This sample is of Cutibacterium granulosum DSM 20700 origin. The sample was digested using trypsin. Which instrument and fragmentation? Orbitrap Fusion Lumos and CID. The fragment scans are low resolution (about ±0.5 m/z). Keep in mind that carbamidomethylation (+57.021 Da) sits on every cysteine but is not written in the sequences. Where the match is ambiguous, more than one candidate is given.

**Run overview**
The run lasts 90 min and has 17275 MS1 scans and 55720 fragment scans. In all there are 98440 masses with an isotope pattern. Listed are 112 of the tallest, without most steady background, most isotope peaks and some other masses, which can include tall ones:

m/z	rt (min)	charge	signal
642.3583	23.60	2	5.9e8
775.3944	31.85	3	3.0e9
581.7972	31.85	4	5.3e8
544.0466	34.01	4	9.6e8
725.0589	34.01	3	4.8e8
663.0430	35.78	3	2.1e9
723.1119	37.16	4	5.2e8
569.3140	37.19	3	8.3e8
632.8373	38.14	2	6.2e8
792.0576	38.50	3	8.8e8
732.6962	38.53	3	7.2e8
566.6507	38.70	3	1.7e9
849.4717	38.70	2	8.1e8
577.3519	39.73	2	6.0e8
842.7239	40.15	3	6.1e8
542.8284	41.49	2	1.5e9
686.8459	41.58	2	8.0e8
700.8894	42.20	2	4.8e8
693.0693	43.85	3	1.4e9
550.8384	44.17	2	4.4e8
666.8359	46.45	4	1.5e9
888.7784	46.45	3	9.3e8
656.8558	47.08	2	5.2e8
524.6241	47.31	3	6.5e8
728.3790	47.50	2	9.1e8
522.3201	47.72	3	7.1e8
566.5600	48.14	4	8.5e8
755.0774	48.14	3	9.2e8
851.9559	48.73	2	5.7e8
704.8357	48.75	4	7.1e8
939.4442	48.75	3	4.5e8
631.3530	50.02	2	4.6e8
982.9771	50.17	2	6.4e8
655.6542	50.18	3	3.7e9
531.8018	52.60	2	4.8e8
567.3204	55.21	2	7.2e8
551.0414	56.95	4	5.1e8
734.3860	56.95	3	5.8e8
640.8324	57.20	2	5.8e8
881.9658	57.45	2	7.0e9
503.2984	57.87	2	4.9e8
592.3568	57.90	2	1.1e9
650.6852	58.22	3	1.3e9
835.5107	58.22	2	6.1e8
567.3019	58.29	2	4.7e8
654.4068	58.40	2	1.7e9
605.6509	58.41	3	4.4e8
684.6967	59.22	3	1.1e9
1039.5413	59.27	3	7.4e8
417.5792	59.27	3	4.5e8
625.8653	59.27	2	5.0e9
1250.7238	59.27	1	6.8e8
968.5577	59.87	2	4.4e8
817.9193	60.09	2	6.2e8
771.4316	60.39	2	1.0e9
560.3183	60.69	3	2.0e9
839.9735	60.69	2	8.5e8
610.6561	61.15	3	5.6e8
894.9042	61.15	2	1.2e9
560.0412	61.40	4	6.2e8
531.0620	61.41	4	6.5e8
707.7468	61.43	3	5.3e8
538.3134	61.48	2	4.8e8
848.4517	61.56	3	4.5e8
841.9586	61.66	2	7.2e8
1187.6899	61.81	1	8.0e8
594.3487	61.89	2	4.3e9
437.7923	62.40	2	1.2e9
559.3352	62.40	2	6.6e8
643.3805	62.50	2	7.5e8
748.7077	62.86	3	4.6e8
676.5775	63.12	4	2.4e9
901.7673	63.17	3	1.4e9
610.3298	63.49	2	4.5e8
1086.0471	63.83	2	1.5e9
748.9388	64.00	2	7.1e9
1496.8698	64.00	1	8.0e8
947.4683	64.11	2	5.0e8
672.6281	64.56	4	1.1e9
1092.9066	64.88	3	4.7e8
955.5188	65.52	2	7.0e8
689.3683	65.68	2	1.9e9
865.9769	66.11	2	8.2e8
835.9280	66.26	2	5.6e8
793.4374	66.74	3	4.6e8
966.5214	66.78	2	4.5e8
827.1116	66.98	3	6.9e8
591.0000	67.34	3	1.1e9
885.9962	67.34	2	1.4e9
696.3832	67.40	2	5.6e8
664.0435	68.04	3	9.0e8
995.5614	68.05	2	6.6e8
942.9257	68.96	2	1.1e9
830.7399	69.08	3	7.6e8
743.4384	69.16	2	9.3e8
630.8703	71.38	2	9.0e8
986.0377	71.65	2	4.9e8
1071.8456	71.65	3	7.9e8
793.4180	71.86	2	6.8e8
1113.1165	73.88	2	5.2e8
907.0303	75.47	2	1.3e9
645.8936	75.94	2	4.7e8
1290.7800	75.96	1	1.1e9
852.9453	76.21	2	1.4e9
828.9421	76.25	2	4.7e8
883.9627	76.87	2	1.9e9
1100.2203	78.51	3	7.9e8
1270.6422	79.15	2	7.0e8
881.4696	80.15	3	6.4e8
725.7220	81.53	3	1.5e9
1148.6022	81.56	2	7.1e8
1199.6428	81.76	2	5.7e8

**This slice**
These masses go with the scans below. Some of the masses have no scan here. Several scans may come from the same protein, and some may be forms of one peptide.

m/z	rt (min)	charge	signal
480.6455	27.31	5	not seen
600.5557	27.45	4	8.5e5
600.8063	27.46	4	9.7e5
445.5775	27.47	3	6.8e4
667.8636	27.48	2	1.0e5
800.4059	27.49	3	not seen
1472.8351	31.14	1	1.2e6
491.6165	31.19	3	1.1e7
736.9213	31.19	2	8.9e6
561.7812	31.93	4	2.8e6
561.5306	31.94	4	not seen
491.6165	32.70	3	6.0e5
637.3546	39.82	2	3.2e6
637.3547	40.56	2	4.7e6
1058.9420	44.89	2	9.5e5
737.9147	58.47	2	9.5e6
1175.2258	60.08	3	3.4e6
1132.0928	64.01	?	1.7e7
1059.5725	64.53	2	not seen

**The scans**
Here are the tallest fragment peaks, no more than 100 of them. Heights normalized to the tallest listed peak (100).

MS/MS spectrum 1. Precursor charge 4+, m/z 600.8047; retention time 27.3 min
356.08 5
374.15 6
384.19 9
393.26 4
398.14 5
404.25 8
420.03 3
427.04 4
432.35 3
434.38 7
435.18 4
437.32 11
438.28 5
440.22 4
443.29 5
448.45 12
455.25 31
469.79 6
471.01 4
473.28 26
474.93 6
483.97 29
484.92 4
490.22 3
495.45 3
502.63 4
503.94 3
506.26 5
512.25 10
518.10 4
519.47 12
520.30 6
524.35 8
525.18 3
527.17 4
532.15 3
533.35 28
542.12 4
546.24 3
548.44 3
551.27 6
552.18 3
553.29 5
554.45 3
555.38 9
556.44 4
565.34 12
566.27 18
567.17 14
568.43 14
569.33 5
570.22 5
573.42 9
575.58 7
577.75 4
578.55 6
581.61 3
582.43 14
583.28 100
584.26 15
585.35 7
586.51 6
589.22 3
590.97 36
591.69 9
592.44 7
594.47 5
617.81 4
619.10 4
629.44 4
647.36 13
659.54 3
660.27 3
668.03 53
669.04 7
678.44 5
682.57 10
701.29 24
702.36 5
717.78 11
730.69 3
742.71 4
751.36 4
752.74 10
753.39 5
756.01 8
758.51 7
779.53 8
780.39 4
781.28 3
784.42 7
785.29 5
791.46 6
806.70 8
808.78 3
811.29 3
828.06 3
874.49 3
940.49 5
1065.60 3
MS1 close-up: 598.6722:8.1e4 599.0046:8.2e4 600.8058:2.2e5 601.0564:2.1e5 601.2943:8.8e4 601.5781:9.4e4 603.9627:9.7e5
Peptide: RHYEDGHAVPALLGVHQDATGR isolated at M+1 (confidence 0.99)
Marked peaks: 404.25 = y4 | 448.45 = b7++ | 483.97 = b8++ | 519.47 = y5 | 533.35 = b9++ | 568.43 = b4-H2O | 647.36 = y6 | 668.03 = y13++ | 701.29 = b5 | 702.36 = b5 isotope | 784.42 = y7 | 940.49 = y9 | 1065.60 = b9

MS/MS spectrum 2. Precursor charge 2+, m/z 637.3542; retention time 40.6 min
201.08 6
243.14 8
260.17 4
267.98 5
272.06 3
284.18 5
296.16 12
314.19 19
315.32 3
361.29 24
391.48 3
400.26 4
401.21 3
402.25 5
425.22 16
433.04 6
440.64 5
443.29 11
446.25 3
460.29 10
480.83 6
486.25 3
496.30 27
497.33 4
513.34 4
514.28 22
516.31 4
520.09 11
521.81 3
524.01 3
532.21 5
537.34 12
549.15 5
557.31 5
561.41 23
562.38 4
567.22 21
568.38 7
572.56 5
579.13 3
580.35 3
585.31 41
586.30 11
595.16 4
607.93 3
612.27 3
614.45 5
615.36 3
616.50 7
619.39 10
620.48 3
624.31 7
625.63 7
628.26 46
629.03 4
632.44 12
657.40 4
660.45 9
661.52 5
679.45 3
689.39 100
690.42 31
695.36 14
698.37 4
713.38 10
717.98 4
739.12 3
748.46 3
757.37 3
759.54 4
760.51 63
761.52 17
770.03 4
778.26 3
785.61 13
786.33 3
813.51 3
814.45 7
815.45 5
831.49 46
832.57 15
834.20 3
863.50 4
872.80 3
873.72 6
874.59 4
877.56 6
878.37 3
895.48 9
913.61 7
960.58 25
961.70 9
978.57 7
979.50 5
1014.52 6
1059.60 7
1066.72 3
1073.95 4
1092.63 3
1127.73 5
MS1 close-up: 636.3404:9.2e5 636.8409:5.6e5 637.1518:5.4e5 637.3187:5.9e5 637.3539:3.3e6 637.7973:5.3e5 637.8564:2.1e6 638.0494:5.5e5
Peptide: EALEAAGATVTLK (confidence 0.99)
Marked peaks: 201.08 = b2 | 243.14 = y2-NH3 | 260.17 = y2 | 296.16 = b3-H2O | 314.19 = b3 | 361.29 = y3 | 425.22 = b4-H2O | 443.29 = b4 | 460.29 = y4 | 486.25 = a5 | 496.30 = b5-H2O | 497.33 = b5-H2O isotope | 514.28 = b5 | 537.34 = y11++ | 557.31 = a6 | 561.41 = y5 | 562.38 = y5 isotope | 567.22 = b6-H2O | 568.38 = b6-H2O isotope | 585.31 = b6 | 586.30 = b6 isotope | 614.45 = y6-H2O | 624.31 = b7-H2O | 628.26 = prec-H2O++ | 632.44 = y6 | 689.39 = y7 | 690.42 = y7 isotope | 695.36 = b8-H2O | 713.38 = b8 | 760.51 = y8 | 761.52 = y8 isotope | 813.51 = y9-H2O | 814.45 = b9 | 831.49 = y9 | 832.57 = y9 isotope | 895.48 = b10-H2O | 913.61 = b10 | 960.58 = y10 | 961.70 = y10 isotope | 1014.52 = b11

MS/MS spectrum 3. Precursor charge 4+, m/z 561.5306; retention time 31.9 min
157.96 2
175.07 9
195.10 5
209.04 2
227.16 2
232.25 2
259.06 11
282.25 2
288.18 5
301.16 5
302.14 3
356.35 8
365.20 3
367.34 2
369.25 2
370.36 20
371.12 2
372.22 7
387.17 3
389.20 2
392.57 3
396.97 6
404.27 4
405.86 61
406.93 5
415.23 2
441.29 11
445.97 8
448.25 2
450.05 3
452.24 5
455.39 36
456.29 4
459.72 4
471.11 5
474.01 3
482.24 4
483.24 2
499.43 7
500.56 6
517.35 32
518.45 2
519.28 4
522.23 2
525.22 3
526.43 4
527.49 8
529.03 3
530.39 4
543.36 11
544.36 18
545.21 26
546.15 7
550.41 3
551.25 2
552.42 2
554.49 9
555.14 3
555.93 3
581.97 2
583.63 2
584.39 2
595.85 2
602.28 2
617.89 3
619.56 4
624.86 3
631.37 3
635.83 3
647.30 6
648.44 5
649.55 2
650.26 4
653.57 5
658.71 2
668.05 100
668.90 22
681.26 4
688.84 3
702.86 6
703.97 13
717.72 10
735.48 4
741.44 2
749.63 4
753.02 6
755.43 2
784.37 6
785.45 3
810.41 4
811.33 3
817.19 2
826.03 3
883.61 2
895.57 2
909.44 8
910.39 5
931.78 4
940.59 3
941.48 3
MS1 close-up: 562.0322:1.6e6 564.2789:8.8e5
Peptide: HYEDGHAVPALLGVHQDATGR (confidence 0.99)
Marked peaks: 175.07 = y1 | 232.25 = y2 | 301.16 = b2 | 370.36 = b6++ | 404.27 = y4 | 405.86 = b7++ | 455.39 = b8++ | 519.28 = y5 | 545.21 = b4 | 546.15 = b4 isotope | 602.28 = b5 | 647.30 = y6 | 668.05 = y13++ | 717.72 = y14++ | 784.37 = y7 | 785.45 = y7 isotope | 810.41 = b7 | 909.44 = b8 | 910.39 = b8 isotope | 940.59 = y9

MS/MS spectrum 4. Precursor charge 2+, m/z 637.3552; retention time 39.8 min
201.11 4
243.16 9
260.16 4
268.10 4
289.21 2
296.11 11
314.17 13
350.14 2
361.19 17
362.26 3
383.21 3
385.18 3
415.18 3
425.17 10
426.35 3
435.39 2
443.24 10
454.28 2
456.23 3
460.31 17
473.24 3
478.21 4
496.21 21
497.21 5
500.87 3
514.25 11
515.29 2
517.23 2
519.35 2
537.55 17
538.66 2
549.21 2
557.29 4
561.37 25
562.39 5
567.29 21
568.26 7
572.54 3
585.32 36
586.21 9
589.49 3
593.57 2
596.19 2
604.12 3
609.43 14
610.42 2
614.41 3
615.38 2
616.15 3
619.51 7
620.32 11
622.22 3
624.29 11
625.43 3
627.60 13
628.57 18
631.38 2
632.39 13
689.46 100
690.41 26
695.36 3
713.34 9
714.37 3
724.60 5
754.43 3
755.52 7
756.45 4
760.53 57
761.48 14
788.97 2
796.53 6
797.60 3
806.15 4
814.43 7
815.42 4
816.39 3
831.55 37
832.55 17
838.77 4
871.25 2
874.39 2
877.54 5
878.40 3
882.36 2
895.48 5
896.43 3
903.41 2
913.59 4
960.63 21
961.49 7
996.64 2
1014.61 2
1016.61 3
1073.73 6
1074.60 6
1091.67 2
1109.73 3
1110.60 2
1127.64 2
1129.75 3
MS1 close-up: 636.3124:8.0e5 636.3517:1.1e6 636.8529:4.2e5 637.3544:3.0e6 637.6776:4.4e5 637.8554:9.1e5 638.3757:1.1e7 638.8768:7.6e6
The same precursor as scan 2. Shared peaks include scan 2's y4, y5, y6, y7, y8, y9, y10 and y11++.
Peptide: EALEAAGATVTLK (confidence 0.99)
Marked peaks: 201.11 = b2 | 243.16 = y2-NH3 | 260.16 = y2 | 296.11 = b3-H2O | 314.17 = b3 | 361.19 = y3 | 362.26 = y3 isotope | 415.18 = a4 | 425.17 = b4-H2O | 426.35 = b4-H2O isotope | 443.24 = b4 | 460.31 = y4 | 496.21 = b5-H2O | 497.21 = b5-H2O isotope | 514.25 = b5 | 515.29 = b5 isotope | 537.55 = y11++ | 561.37 = y5 | 562.39 = y5 isotope | 567.29 = b6-H2O | 568.26 = b6-H2O isotope | 585.32 = b6 | 586.21 = b6 isotope | 624.29 = b7-H2O | 625.43 = b7-H2O isotope | 628.57 = prec-H2O++ | 632.39 = y6 | 689.46 = y7 | 690.41 = y7 isotope | 695.36 = b8-H2O | 713.34 = b8 | 714.37 = b8 isotope | 760.53 = y8 | 761.48 = y8 isotope | 814.43 = b9 | 815.42 = b9 isotope | 831.55 = y9 | 832.55 = y9 isotope | 895.48 = b10-H2O | 896.43 = b10-H2O isotope | 913.59 = b10 | 960.63 = y10 | 961.49 = y10 isotope | 1014.61 = b11 | 1073.73 = y11

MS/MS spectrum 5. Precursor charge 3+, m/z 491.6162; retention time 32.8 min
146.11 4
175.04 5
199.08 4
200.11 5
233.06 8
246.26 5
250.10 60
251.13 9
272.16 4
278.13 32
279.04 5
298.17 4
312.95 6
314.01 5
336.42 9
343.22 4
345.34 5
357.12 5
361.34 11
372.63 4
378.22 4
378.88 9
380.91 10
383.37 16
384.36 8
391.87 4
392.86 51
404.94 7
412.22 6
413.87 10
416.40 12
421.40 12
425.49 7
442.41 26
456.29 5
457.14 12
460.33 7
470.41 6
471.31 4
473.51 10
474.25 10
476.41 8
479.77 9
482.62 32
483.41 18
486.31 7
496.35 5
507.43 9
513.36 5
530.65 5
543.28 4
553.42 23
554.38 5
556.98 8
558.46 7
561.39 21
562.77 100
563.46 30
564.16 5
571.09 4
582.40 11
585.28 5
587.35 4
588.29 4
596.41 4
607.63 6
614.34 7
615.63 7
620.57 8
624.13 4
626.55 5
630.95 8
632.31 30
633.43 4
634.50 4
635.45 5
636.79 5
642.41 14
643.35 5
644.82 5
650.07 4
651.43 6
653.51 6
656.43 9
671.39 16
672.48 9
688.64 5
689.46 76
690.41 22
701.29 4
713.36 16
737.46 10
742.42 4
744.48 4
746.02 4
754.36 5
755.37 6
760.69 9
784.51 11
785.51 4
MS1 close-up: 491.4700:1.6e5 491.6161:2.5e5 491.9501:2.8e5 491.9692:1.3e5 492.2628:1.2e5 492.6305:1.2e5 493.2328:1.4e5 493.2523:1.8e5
Compared with scan 4, this peptide measures about 199.13 Da heavier. The peaks in common include scan 4's y3, y4, y5, y6, y7 and y8. Moved by the same mass: scan 4's b3 to 513.36 (b5 here), b4 to 642.41 (b6 here), b5 to 713.36 (b7 here), b6 to 784.51 (b8 here).
Peptide: AKEALEAAGATVTLK (confidence 0.99)
Marked peaks: 200.11 = b2 | 361.34 = y3 | 380.91 = y8++ | 392.86 = b8++ | 416.40 = y9++ | 421.40 = b9++ | 442.41 = y4-H2O | 457.14 = b10++ | 460.33 = y4 | 507.43 = b11++ | 513.36 = b5 | 561.39 = y5 | 632.31 = y6 | 633.43 = y6 isotope | 642.41 = b6 | 643.35 = b6 isotope | 689.46 = y7 | 690.41 = y7 isotope | 713.36 = b7 | 760.69 = y8 | 784.51 = b8 | 785.51 = b8 isotope

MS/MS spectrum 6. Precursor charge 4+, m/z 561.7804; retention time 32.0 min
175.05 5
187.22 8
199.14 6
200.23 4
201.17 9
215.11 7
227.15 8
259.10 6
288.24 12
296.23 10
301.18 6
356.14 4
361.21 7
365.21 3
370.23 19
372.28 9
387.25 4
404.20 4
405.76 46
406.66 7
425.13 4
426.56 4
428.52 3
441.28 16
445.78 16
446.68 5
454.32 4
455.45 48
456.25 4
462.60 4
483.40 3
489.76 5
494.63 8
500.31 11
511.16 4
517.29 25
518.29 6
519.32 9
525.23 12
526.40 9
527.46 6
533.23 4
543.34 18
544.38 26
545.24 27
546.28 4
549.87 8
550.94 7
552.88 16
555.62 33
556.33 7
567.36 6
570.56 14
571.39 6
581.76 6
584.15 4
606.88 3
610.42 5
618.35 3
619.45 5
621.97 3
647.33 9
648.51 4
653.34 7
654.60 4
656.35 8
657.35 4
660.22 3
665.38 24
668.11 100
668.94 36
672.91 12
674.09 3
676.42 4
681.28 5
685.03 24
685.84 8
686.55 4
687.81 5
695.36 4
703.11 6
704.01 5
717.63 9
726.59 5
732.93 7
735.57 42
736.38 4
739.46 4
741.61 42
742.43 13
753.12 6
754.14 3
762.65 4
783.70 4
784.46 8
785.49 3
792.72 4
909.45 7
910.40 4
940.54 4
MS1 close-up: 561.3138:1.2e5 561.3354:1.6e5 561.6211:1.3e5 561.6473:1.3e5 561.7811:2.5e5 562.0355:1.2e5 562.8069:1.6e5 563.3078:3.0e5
Peptide: HYEDGHAVPALLGVHQDATGR isolated at M+1 (confidence 0.99)
Marked peaks: 175.05 = y1 | 301.18 = b2 | 370.23 = b6++ | 404.20 = y4 | 405.76 = b7++ | 445.78 = y13+++ | 455.45 = b8++ | 517.29 = a4 | 519.32 = y5 | 545.24 = b4 | 546.28 = b4 isotope | 647.33 = y6 | 648.51 = y6 isotope | 668.11 = y13++ | 717.63 = y14++ | 784.46 = y7 | 785.49 = y7 isotope | 909.45 = b8 | 910.40 = b8 isotope | 940.54 = y9

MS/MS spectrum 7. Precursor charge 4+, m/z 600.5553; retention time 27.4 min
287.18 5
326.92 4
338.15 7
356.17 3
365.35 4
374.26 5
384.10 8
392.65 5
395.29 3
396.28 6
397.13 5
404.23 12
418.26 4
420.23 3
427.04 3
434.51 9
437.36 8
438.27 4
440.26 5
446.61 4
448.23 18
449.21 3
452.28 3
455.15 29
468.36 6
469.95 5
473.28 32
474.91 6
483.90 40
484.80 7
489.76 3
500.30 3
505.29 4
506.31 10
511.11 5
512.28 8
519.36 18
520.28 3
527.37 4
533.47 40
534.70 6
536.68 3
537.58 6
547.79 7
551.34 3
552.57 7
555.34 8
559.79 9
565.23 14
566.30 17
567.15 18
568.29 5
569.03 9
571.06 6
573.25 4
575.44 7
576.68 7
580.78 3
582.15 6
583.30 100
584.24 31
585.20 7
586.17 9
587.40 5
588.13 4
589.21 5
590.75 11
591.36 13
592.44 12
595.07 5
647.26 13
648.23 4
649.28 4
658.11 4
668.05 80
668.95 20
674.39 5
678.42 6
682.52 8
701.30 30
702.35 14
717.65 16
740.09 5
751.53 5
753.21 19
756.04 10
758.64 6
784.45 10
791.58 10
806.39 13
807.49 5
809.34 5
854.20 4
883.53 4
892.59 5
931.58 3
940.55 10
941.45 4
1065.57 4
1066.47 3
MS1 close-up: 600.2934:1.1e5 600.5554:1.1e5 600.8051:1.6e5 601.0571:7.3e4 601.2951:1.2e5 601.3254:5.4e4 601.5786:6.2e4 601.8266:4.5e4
Compared with scan 3, this peptide measures about 156.10 Da heavier. Recurring here: scan 3's y4, y5, y6, y7, y9, y13++ and y14++. Moved by the same mass, divided by the ion's charge: scan 3's b4 to 701.30 (b5 here), b6++ to 448.23 (b7++ here), b7++ to 483.90 (b8++ here), b8 to 1065.57 (b9 here), b8++ to 533.47 (b9++ here).
Peptide: RHYEDGHAVPALLGVHQDATGR (confidence 0.99)
Marked peaks: 404.23 = y4 | 448.23 = b7++ | 483.90 = b8++ | 506.31 = b14+++ | 519.36 = y5 | 520.28 = y5 isotope | 533.47 = b9++ | 567.15 = y17+++ | 586.17 = b4 | 647.26 = y6 | 648.23 = y6 isotope | 668.05 = y13++ | 701.30 = b5 | 702.35 = b5 isotope | 717.65 = y14++ | 753.21 = y15++ | 784.45 = y7 | 883.53 = y8 | 940.55 = y9 | 941.45 = y9 isotope | 1065.57 = b9

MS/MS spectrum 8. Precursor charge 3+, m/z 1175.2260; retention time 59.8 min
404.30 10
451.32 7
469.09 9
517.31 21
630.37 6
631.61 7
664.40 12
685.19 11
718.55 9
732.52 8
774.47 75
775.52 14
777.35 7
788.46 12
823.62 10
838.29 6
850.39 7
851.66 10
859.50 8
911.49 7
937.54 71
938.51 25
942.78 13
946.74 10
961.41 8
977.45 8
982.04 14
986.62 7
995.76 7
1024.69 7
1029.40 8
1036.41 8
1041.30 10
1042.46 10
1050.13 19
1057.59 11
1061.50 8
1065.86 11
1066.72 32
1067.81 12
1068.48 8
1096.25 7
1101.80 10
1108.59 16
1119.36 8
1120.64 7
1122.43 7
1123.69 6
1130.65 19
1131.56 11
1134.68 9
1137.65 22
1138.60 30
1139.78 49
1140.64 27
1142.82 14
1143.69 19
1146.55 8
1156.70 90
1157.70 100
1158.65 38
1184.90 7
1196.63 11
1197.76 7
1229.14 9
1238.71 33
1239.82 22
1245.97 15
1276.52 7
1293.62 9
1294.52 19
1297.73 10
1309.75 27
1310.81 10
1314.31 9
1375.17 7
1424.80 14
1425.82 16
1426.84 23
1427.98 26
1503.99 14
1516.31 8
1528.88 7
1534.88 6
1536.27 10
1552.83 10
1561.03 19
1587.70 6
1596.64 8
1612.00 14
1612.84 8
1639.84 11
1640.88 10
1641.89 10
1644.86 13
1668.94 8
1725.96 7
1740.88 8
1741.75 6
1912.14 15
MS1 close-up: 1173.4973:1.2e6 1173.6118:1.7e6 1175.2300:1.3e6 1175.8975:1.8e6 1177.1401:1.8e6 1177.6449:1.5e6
Peptide: HVLKDVMN(deam)QMTEGQGNTSQDATAEYGSLLAGTR (confidence 0.45); alternatively HVLKDVMNQMTEGQGNTSQDATAEYGSLLAGTR isolated at M+1 (confidence 0.15); alternatively HVLKDVMNQMTEGQ(deam)GNTSQDATAEYGSLLAGTR (confidence 0.10); alternatively HVLKDVMNQMTEGQGN(deam)TSQDATAEYGSLLAGTR (confidence 0.05)
Marked peaks for the leading candidate: 404.30 = y4 | 517.31 = y5 | 630.37 = y6 | 774.47 = y8 | 775.52 = y8 isotope | 823.62 = b7 | 937.54 = y9 | 977.45 = b18-H2O++ | 986.62 = b18++ | 1066.72 = y10 or b9 | 1120.64 = y11-NH3 | 1134.68 = b21-H2O++ | 1137.65 = y11 | 1143.69 = b21++ | 1238.71 = y12 | 1239.82 = y12 isotope | 1293.62 = y25++ | 1294.52 = b24++ | 1309.75 = y13 | 1310.81 = y13 isotope | 1424.80 = y14 | 1534.88 = y15-H2O | 1552.83 = y15 | 1561.03 = b29++ | 1612.84 = b14 | 1639.84 = y16 | 1640.88 = y16 isotope | 1740.88 = y17 | 1741.75 = y17 isotope

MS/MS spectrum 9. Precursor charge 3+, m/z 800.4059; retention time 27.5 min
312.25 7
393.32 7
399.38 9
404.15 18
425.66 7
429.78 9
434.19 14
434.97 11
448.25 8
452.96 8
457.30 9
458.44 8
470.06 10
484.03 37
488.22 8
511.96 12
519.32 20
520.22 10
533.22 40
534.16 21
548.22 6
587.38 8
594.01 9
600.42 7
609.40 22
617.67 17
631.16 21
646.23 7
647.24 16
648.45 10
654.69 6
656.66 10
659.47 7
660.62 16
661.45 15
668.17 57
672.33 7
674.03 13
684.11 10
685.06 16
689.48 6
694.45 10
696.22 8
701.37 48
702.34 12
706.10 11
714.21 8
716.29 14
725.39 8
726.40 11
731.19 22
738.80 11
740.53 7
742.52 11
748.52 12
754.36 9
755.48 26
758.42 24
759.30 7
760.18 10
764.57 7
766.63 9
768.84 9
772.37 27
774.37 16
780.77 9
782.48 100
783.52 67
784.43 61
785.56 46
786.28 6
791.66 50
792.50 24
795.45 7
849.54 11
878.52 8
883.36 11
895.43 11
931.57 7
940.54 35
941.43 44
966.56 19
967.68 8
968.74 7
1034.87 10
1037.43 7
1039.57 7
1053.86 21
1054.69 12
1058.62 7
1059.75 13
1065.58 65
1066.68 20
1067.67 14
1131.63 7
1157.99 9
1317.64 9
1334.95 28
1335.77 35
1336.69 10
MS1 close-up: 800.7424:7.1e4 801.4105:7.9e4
The same neutral mass as scan 7, at another charge and at about the same time. The peaks in common include that scan's b8++, b9, b9++, y4, y5, y7, y9 and y13++.
Peptide: RHYEDGHAVPALLGVHQDATGR (confidence 0.99)
Marked peaks: 404.15 = y4 | 448.25 = b7++ | 457.30 = b3 | 484.03 = b8++ | 519.32 = y5 | 533.22 = b9++ | 617.67 = b11++ | 668.17 = y13++ | 674.03 = b12++ | 701.37 = b5 | 702.34 = b5 isotope | 758.42 = b6 | 759.30 = b6 isotope | 784.43 = y7 | 878.52 = b7-NH3 | 895.43 = b7 | 940.54 = y9 | 941.43 = b17++ | 966.56 = b8 | 967.68 = b8 isotope | 1053.86 = y20++ | 1065.58 = b9 | 1066.68 = b9 isotope

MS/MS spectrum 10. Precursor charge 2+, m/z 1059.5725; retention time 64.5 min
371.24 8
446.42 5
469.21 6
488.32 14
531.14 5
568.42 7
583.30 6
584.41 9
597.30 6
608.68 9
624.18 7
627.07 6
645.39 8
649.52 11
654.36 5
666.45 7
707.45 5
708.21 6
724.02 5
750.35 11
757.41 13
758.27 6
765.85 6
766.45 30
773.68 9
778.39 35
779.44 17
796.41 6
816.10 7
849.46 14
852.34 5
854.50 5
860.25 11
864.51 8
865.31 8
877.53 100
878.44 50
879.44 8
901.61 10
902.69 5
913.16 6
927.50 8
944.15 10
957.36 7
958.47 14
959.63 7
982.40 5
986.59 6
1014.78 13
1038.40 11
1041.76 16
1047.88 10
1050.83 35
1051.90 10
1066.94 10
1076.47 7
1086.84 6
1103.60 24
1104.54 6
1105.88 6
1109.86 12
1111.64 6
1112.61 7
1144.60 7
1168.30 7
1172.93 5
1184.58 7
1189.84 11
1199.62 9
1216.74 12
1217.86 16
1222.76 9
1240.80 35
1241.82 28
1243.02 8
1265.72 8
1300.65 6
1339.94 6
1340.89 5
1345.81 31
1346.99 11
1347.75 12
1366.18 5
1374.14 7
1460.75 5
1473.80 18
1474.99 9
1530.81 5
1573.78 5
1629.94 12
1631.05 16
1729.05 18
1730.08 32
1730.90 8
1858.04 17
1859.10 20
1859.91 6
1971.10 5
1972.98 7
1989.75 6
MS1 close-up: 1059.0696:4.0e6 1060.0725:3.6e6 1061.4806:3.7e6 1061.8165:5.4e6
Peptide: unknown

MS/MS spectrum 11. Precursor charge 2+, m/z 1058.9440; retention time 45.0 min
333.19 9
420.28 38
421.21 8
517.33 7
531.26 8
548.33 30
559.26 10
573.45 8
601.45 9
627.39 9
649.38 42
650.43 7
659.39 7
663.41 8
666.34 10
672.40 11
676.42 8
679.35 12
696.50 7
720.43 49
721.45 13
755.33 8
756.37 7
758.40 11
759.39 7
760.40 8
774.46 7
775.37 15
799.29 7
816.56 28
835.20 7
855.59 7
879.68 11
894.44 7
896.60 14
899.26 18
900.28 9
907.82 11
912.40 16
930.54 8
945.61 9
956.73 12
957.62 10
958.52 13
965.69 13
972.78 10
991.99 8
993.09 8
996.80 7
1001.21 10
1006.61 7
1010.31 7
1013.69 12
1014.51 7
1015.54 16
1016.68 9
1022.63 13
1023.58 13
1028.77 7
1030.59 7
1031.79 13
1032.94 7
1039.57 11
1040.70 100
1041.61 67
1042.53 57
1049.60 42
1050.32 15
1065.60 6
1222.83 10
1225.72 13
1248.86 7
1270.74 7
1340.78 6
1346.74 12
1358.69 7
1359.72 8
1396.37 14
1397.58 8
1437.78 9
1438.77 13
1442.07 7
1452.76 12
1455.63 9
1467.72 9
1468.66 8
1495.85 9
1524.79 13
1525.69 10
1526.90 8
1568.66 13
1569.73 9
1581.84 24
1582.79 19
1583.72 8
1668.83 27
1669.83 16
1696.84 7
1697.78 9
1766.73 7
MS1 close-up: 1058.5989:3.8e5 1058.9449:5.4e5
Peptide: unknown

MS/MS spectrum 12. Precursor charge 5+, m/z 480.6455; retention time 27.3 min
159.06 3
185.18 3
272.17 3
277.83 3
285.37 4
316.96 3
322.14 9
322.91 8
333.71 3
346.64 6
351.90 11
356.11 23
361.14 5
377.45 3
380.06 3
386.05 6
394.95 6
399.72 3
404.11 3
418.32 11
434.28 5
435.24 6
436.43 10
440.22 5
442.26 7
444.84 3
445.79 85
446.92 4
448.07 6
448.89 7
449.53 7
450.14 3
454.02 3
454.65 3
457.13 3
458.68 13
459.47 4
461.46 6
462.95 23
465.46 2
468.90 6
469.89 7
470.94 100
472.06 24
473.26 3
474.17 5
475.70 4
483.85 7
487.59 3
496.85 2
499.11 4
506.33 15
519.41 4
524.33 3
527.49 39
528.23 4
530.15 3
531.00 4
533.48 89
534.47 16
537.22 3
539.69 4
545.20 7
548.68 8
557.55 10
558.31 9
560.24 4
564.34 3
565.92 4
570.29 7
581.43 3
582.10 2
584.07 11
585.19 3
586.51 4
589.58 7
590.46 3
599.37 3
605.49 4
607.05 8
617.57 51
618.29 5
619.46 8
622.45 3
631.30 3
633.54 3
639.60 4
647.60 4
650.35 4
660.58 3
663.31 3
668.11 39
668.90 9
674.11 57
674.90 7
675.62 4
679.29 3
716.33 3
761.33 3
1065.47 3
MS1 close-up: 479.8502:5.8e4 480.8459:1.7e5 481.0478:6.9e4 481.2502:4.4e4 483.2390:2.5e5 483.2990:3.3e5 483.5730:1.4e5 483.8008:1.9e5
Same neutral mass as scan 7, in a different charge state and at about the same time. The peaks in common include scan 7's b9, b9++, b14+++ and y13++.
Peptide: RHYEDGHAVPALLGVHQDATGR (confidence 0.99)
Marked peaks: 445.79 = y13+++ | 470.94 = y9++ | 506.33 = b14+++ | 527.49 = y10++ | 533.48 = b9++ | 584.07 = y11++ | 617.57 = b11++ | 619.46 = y12++ | 668.11 = y13++ | 674.11 = b12++ | 1065.47 = b9

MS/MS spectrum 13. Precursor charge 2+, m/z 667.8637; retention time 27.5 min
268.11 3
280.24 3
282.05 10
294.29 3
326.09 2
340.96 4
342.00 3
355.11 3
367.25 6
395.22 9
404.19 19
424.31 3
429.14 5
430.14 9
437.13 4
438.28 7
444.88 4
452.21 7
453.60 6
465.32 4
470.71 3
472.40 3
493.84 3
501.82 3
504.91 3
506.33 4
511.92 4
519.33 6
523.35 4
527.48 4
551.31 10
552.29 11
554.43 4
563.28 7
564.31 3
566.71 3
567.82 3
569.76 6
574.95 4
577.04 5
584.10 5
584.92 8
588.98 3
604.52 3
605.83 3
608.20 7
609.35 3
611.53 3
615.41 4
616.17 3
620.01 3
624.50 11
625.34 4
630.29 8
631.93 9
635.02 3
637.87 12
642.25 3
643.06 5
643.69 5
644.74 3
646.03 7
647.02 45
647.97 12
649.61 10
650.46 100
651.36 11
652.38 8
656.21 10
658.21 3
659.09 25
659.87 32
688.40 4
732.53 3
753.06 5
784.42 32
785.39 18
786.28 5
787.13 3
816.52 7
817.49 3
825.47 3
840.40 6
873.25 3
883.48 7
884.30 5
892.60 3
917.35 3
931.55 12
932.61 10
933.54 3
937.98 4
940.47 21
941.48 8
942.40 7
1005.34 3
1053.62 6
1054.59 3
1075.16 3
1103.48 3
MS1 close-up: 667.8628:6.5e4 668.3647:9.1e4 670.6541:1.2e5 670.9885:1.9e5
Compared with scan 3, this peptide measures about 908.38 Da lighter. Shared peaks include scan 3's y4, y5, y6, y7 and y9.
Peptide: PALLGVHQDATGR (confidence 0.99)
Marked peaks: 282.05 = b3 | 367.25 = a4 | 395.22 = b4 | 404.19 = y4 | 424.31 = a5 | 452.21 = b5 | 519.33 = y5 | 551.31 = b6 | 552.29 = b11++ | 630.29 = y6-NH3 | 647.02 = y6 | 647.97 = y6 isotope | 659.09 = prec-H2O++ | 688.40 = b7 | 784.42 = y7 | 785.39 = y7 isotope | 816.52 = b8 | 817.49 = b8 isotope | 883.48 = y8 | 931.55 = b9 | 940.47 = y9 | 941.48 = y9 isotope | 1103.48 = b11

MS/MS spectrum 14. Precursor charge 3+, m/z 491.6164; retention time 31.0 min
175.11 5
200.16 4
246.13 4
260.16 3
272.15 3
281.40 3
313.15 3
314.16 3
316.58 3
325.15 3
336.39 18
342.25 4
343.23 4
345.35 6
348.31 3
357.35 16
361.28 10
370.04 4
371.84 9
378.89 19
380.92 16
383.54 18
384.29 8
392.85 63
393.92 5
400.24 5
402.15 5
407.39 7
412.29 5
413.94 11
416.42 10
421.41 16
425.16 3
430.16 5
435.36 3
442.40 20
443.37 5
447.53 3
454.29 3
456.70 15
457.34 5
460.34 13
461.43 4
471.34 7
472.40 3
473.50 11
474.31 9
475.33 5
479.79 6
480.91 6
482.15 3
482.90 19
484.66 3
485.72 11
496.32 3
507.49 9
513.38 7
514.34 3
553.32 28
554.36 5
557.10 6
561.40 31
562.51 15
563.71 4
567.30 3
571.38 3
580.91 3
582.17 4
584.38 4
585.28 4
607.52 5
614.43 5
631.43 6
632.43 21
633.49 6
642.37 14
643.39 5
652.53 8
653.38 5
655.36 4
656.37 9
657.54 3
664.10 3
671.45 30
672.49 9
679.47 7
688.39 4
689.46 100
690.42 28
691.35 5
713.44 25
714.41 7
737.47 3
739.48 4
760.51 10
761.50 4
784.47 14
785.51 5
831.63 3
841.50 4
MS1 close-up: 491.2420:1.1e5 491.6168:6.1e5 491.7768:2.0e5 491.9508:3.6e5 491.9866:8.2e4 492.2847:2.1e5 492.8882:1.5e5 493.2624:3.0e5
The same precursor as scan 5, but 2 min earlier. Shared peaks include scan 5's y3, y4, y5, y6, y7, y8, y8++ and y9++.
Peptide: AKEALEAAGATVTLK (confidence 0.99)
Marked peaks: 200.16 = b2 | 260.16 = y2 | 336.39 = y7-H2O++ | 357.35 = b7++ | 361.28 = y3 | 380.92 = y8++ | 392.85 = b8++ | 400.24 = b4 | 416.42 = y9++ | 421.41 = b9++ | 442.40 = y4-H2O | 456.70 = b10++ | 460.34 = y4 | 461.43 = y4 isotope | 485.72 = prec-H2O+++ | 507.49 = b11++ | 513.38 = b5 | 514.34 = b5 isotope | 561.40 = y5 | 562.51 = y5 isotope | 632.43 = y6 | 633.49 = y6 isotope | 642.37 = b6 | 643.39 = b6 isotope | 689.46 = y7 | 690.42 = y7 isotope | 713.44 = b7 | 714.41 = b7 isotope | 760.51 = y8 | 761.50 = y8 isotope | 784.47 = b8 | 785.51 = b8 isotope | 831.63 = y9 | 841.50 = b9

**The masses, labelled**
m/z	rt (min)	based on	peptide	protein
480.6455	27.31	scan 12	RHYEDGHAVPALLGVHQDATGR	Ketol-acid reductoisomerase (U1F1E1)
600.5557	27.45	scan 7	RHYEDGHAVPALLGVHQDATGR	Ketol-acid reductoisomerase (U1F1E1)
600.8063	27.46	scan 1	RHYEDGHAVPALLGVHQDATGR isolated at M+1	Ketol-acid reductoisomerase (U1F1E1)
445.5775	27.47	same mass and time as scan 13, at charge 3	PALLGVHQDATGR	Ketol-acid reductoisomerase (U1F1E1)
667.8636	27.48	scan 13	PALLGVHQDATGR	Ketol-acid reductoisomerase (U1F1E1)
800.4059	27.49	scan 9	RHYEDGHAVPALLGVHQDATGR	Ketol-acid reductoisomerase (U1F1E1)
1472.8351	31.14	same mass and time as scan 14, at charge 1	AKEALEAAGATVTLK	rplL
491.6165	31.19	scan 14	AKEALEAAGATVTLK	rplL
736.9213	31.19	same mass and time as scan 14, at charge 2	AKEALEAAGATVTLK	rplL
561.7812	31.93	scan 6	HYEDGHAVPALLGVHQDATGR isolated at M+1	Ketol-acid reductoisomerase (U1F1E1)
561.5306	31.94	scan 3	HYEDGHAVPALLGVHQDATGR	Ketol-acid reductoisomerase (U1F1E1)
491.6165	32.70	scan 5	AKEALEAAGATVTLK	rplL
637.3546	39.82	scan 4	EALEAAGATVTLK	rplL
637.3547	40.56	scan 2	EALEAAGATVTLK	rplL
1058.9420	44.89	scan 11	unknown	-
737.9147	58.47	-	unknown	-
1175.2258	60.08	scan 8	HVLKDVMN(deam)QMTEGQGNTSQDATAEYGSLLAGTR (modification uncertain)	Ketol-acid reductoisomerase (U1F1E1)
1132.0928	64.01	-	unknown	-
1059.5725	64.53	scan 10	unknown	-

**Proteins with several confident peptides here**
- Scans 1, 3, 6, 7, 8, 9, 12 and 13: 4 peptides of Ketol-acid reductoisomerase (H641_02448, U1F1E1). These scans cover residues 138-159 and 228-260 of its 322 residues.
- Scans 2, 4, 5 and 14: 2 peptides of Large ribosomal subunit protein bL12 (rplL, U1F873). These scans cover residues 117-131 of its 131 residues.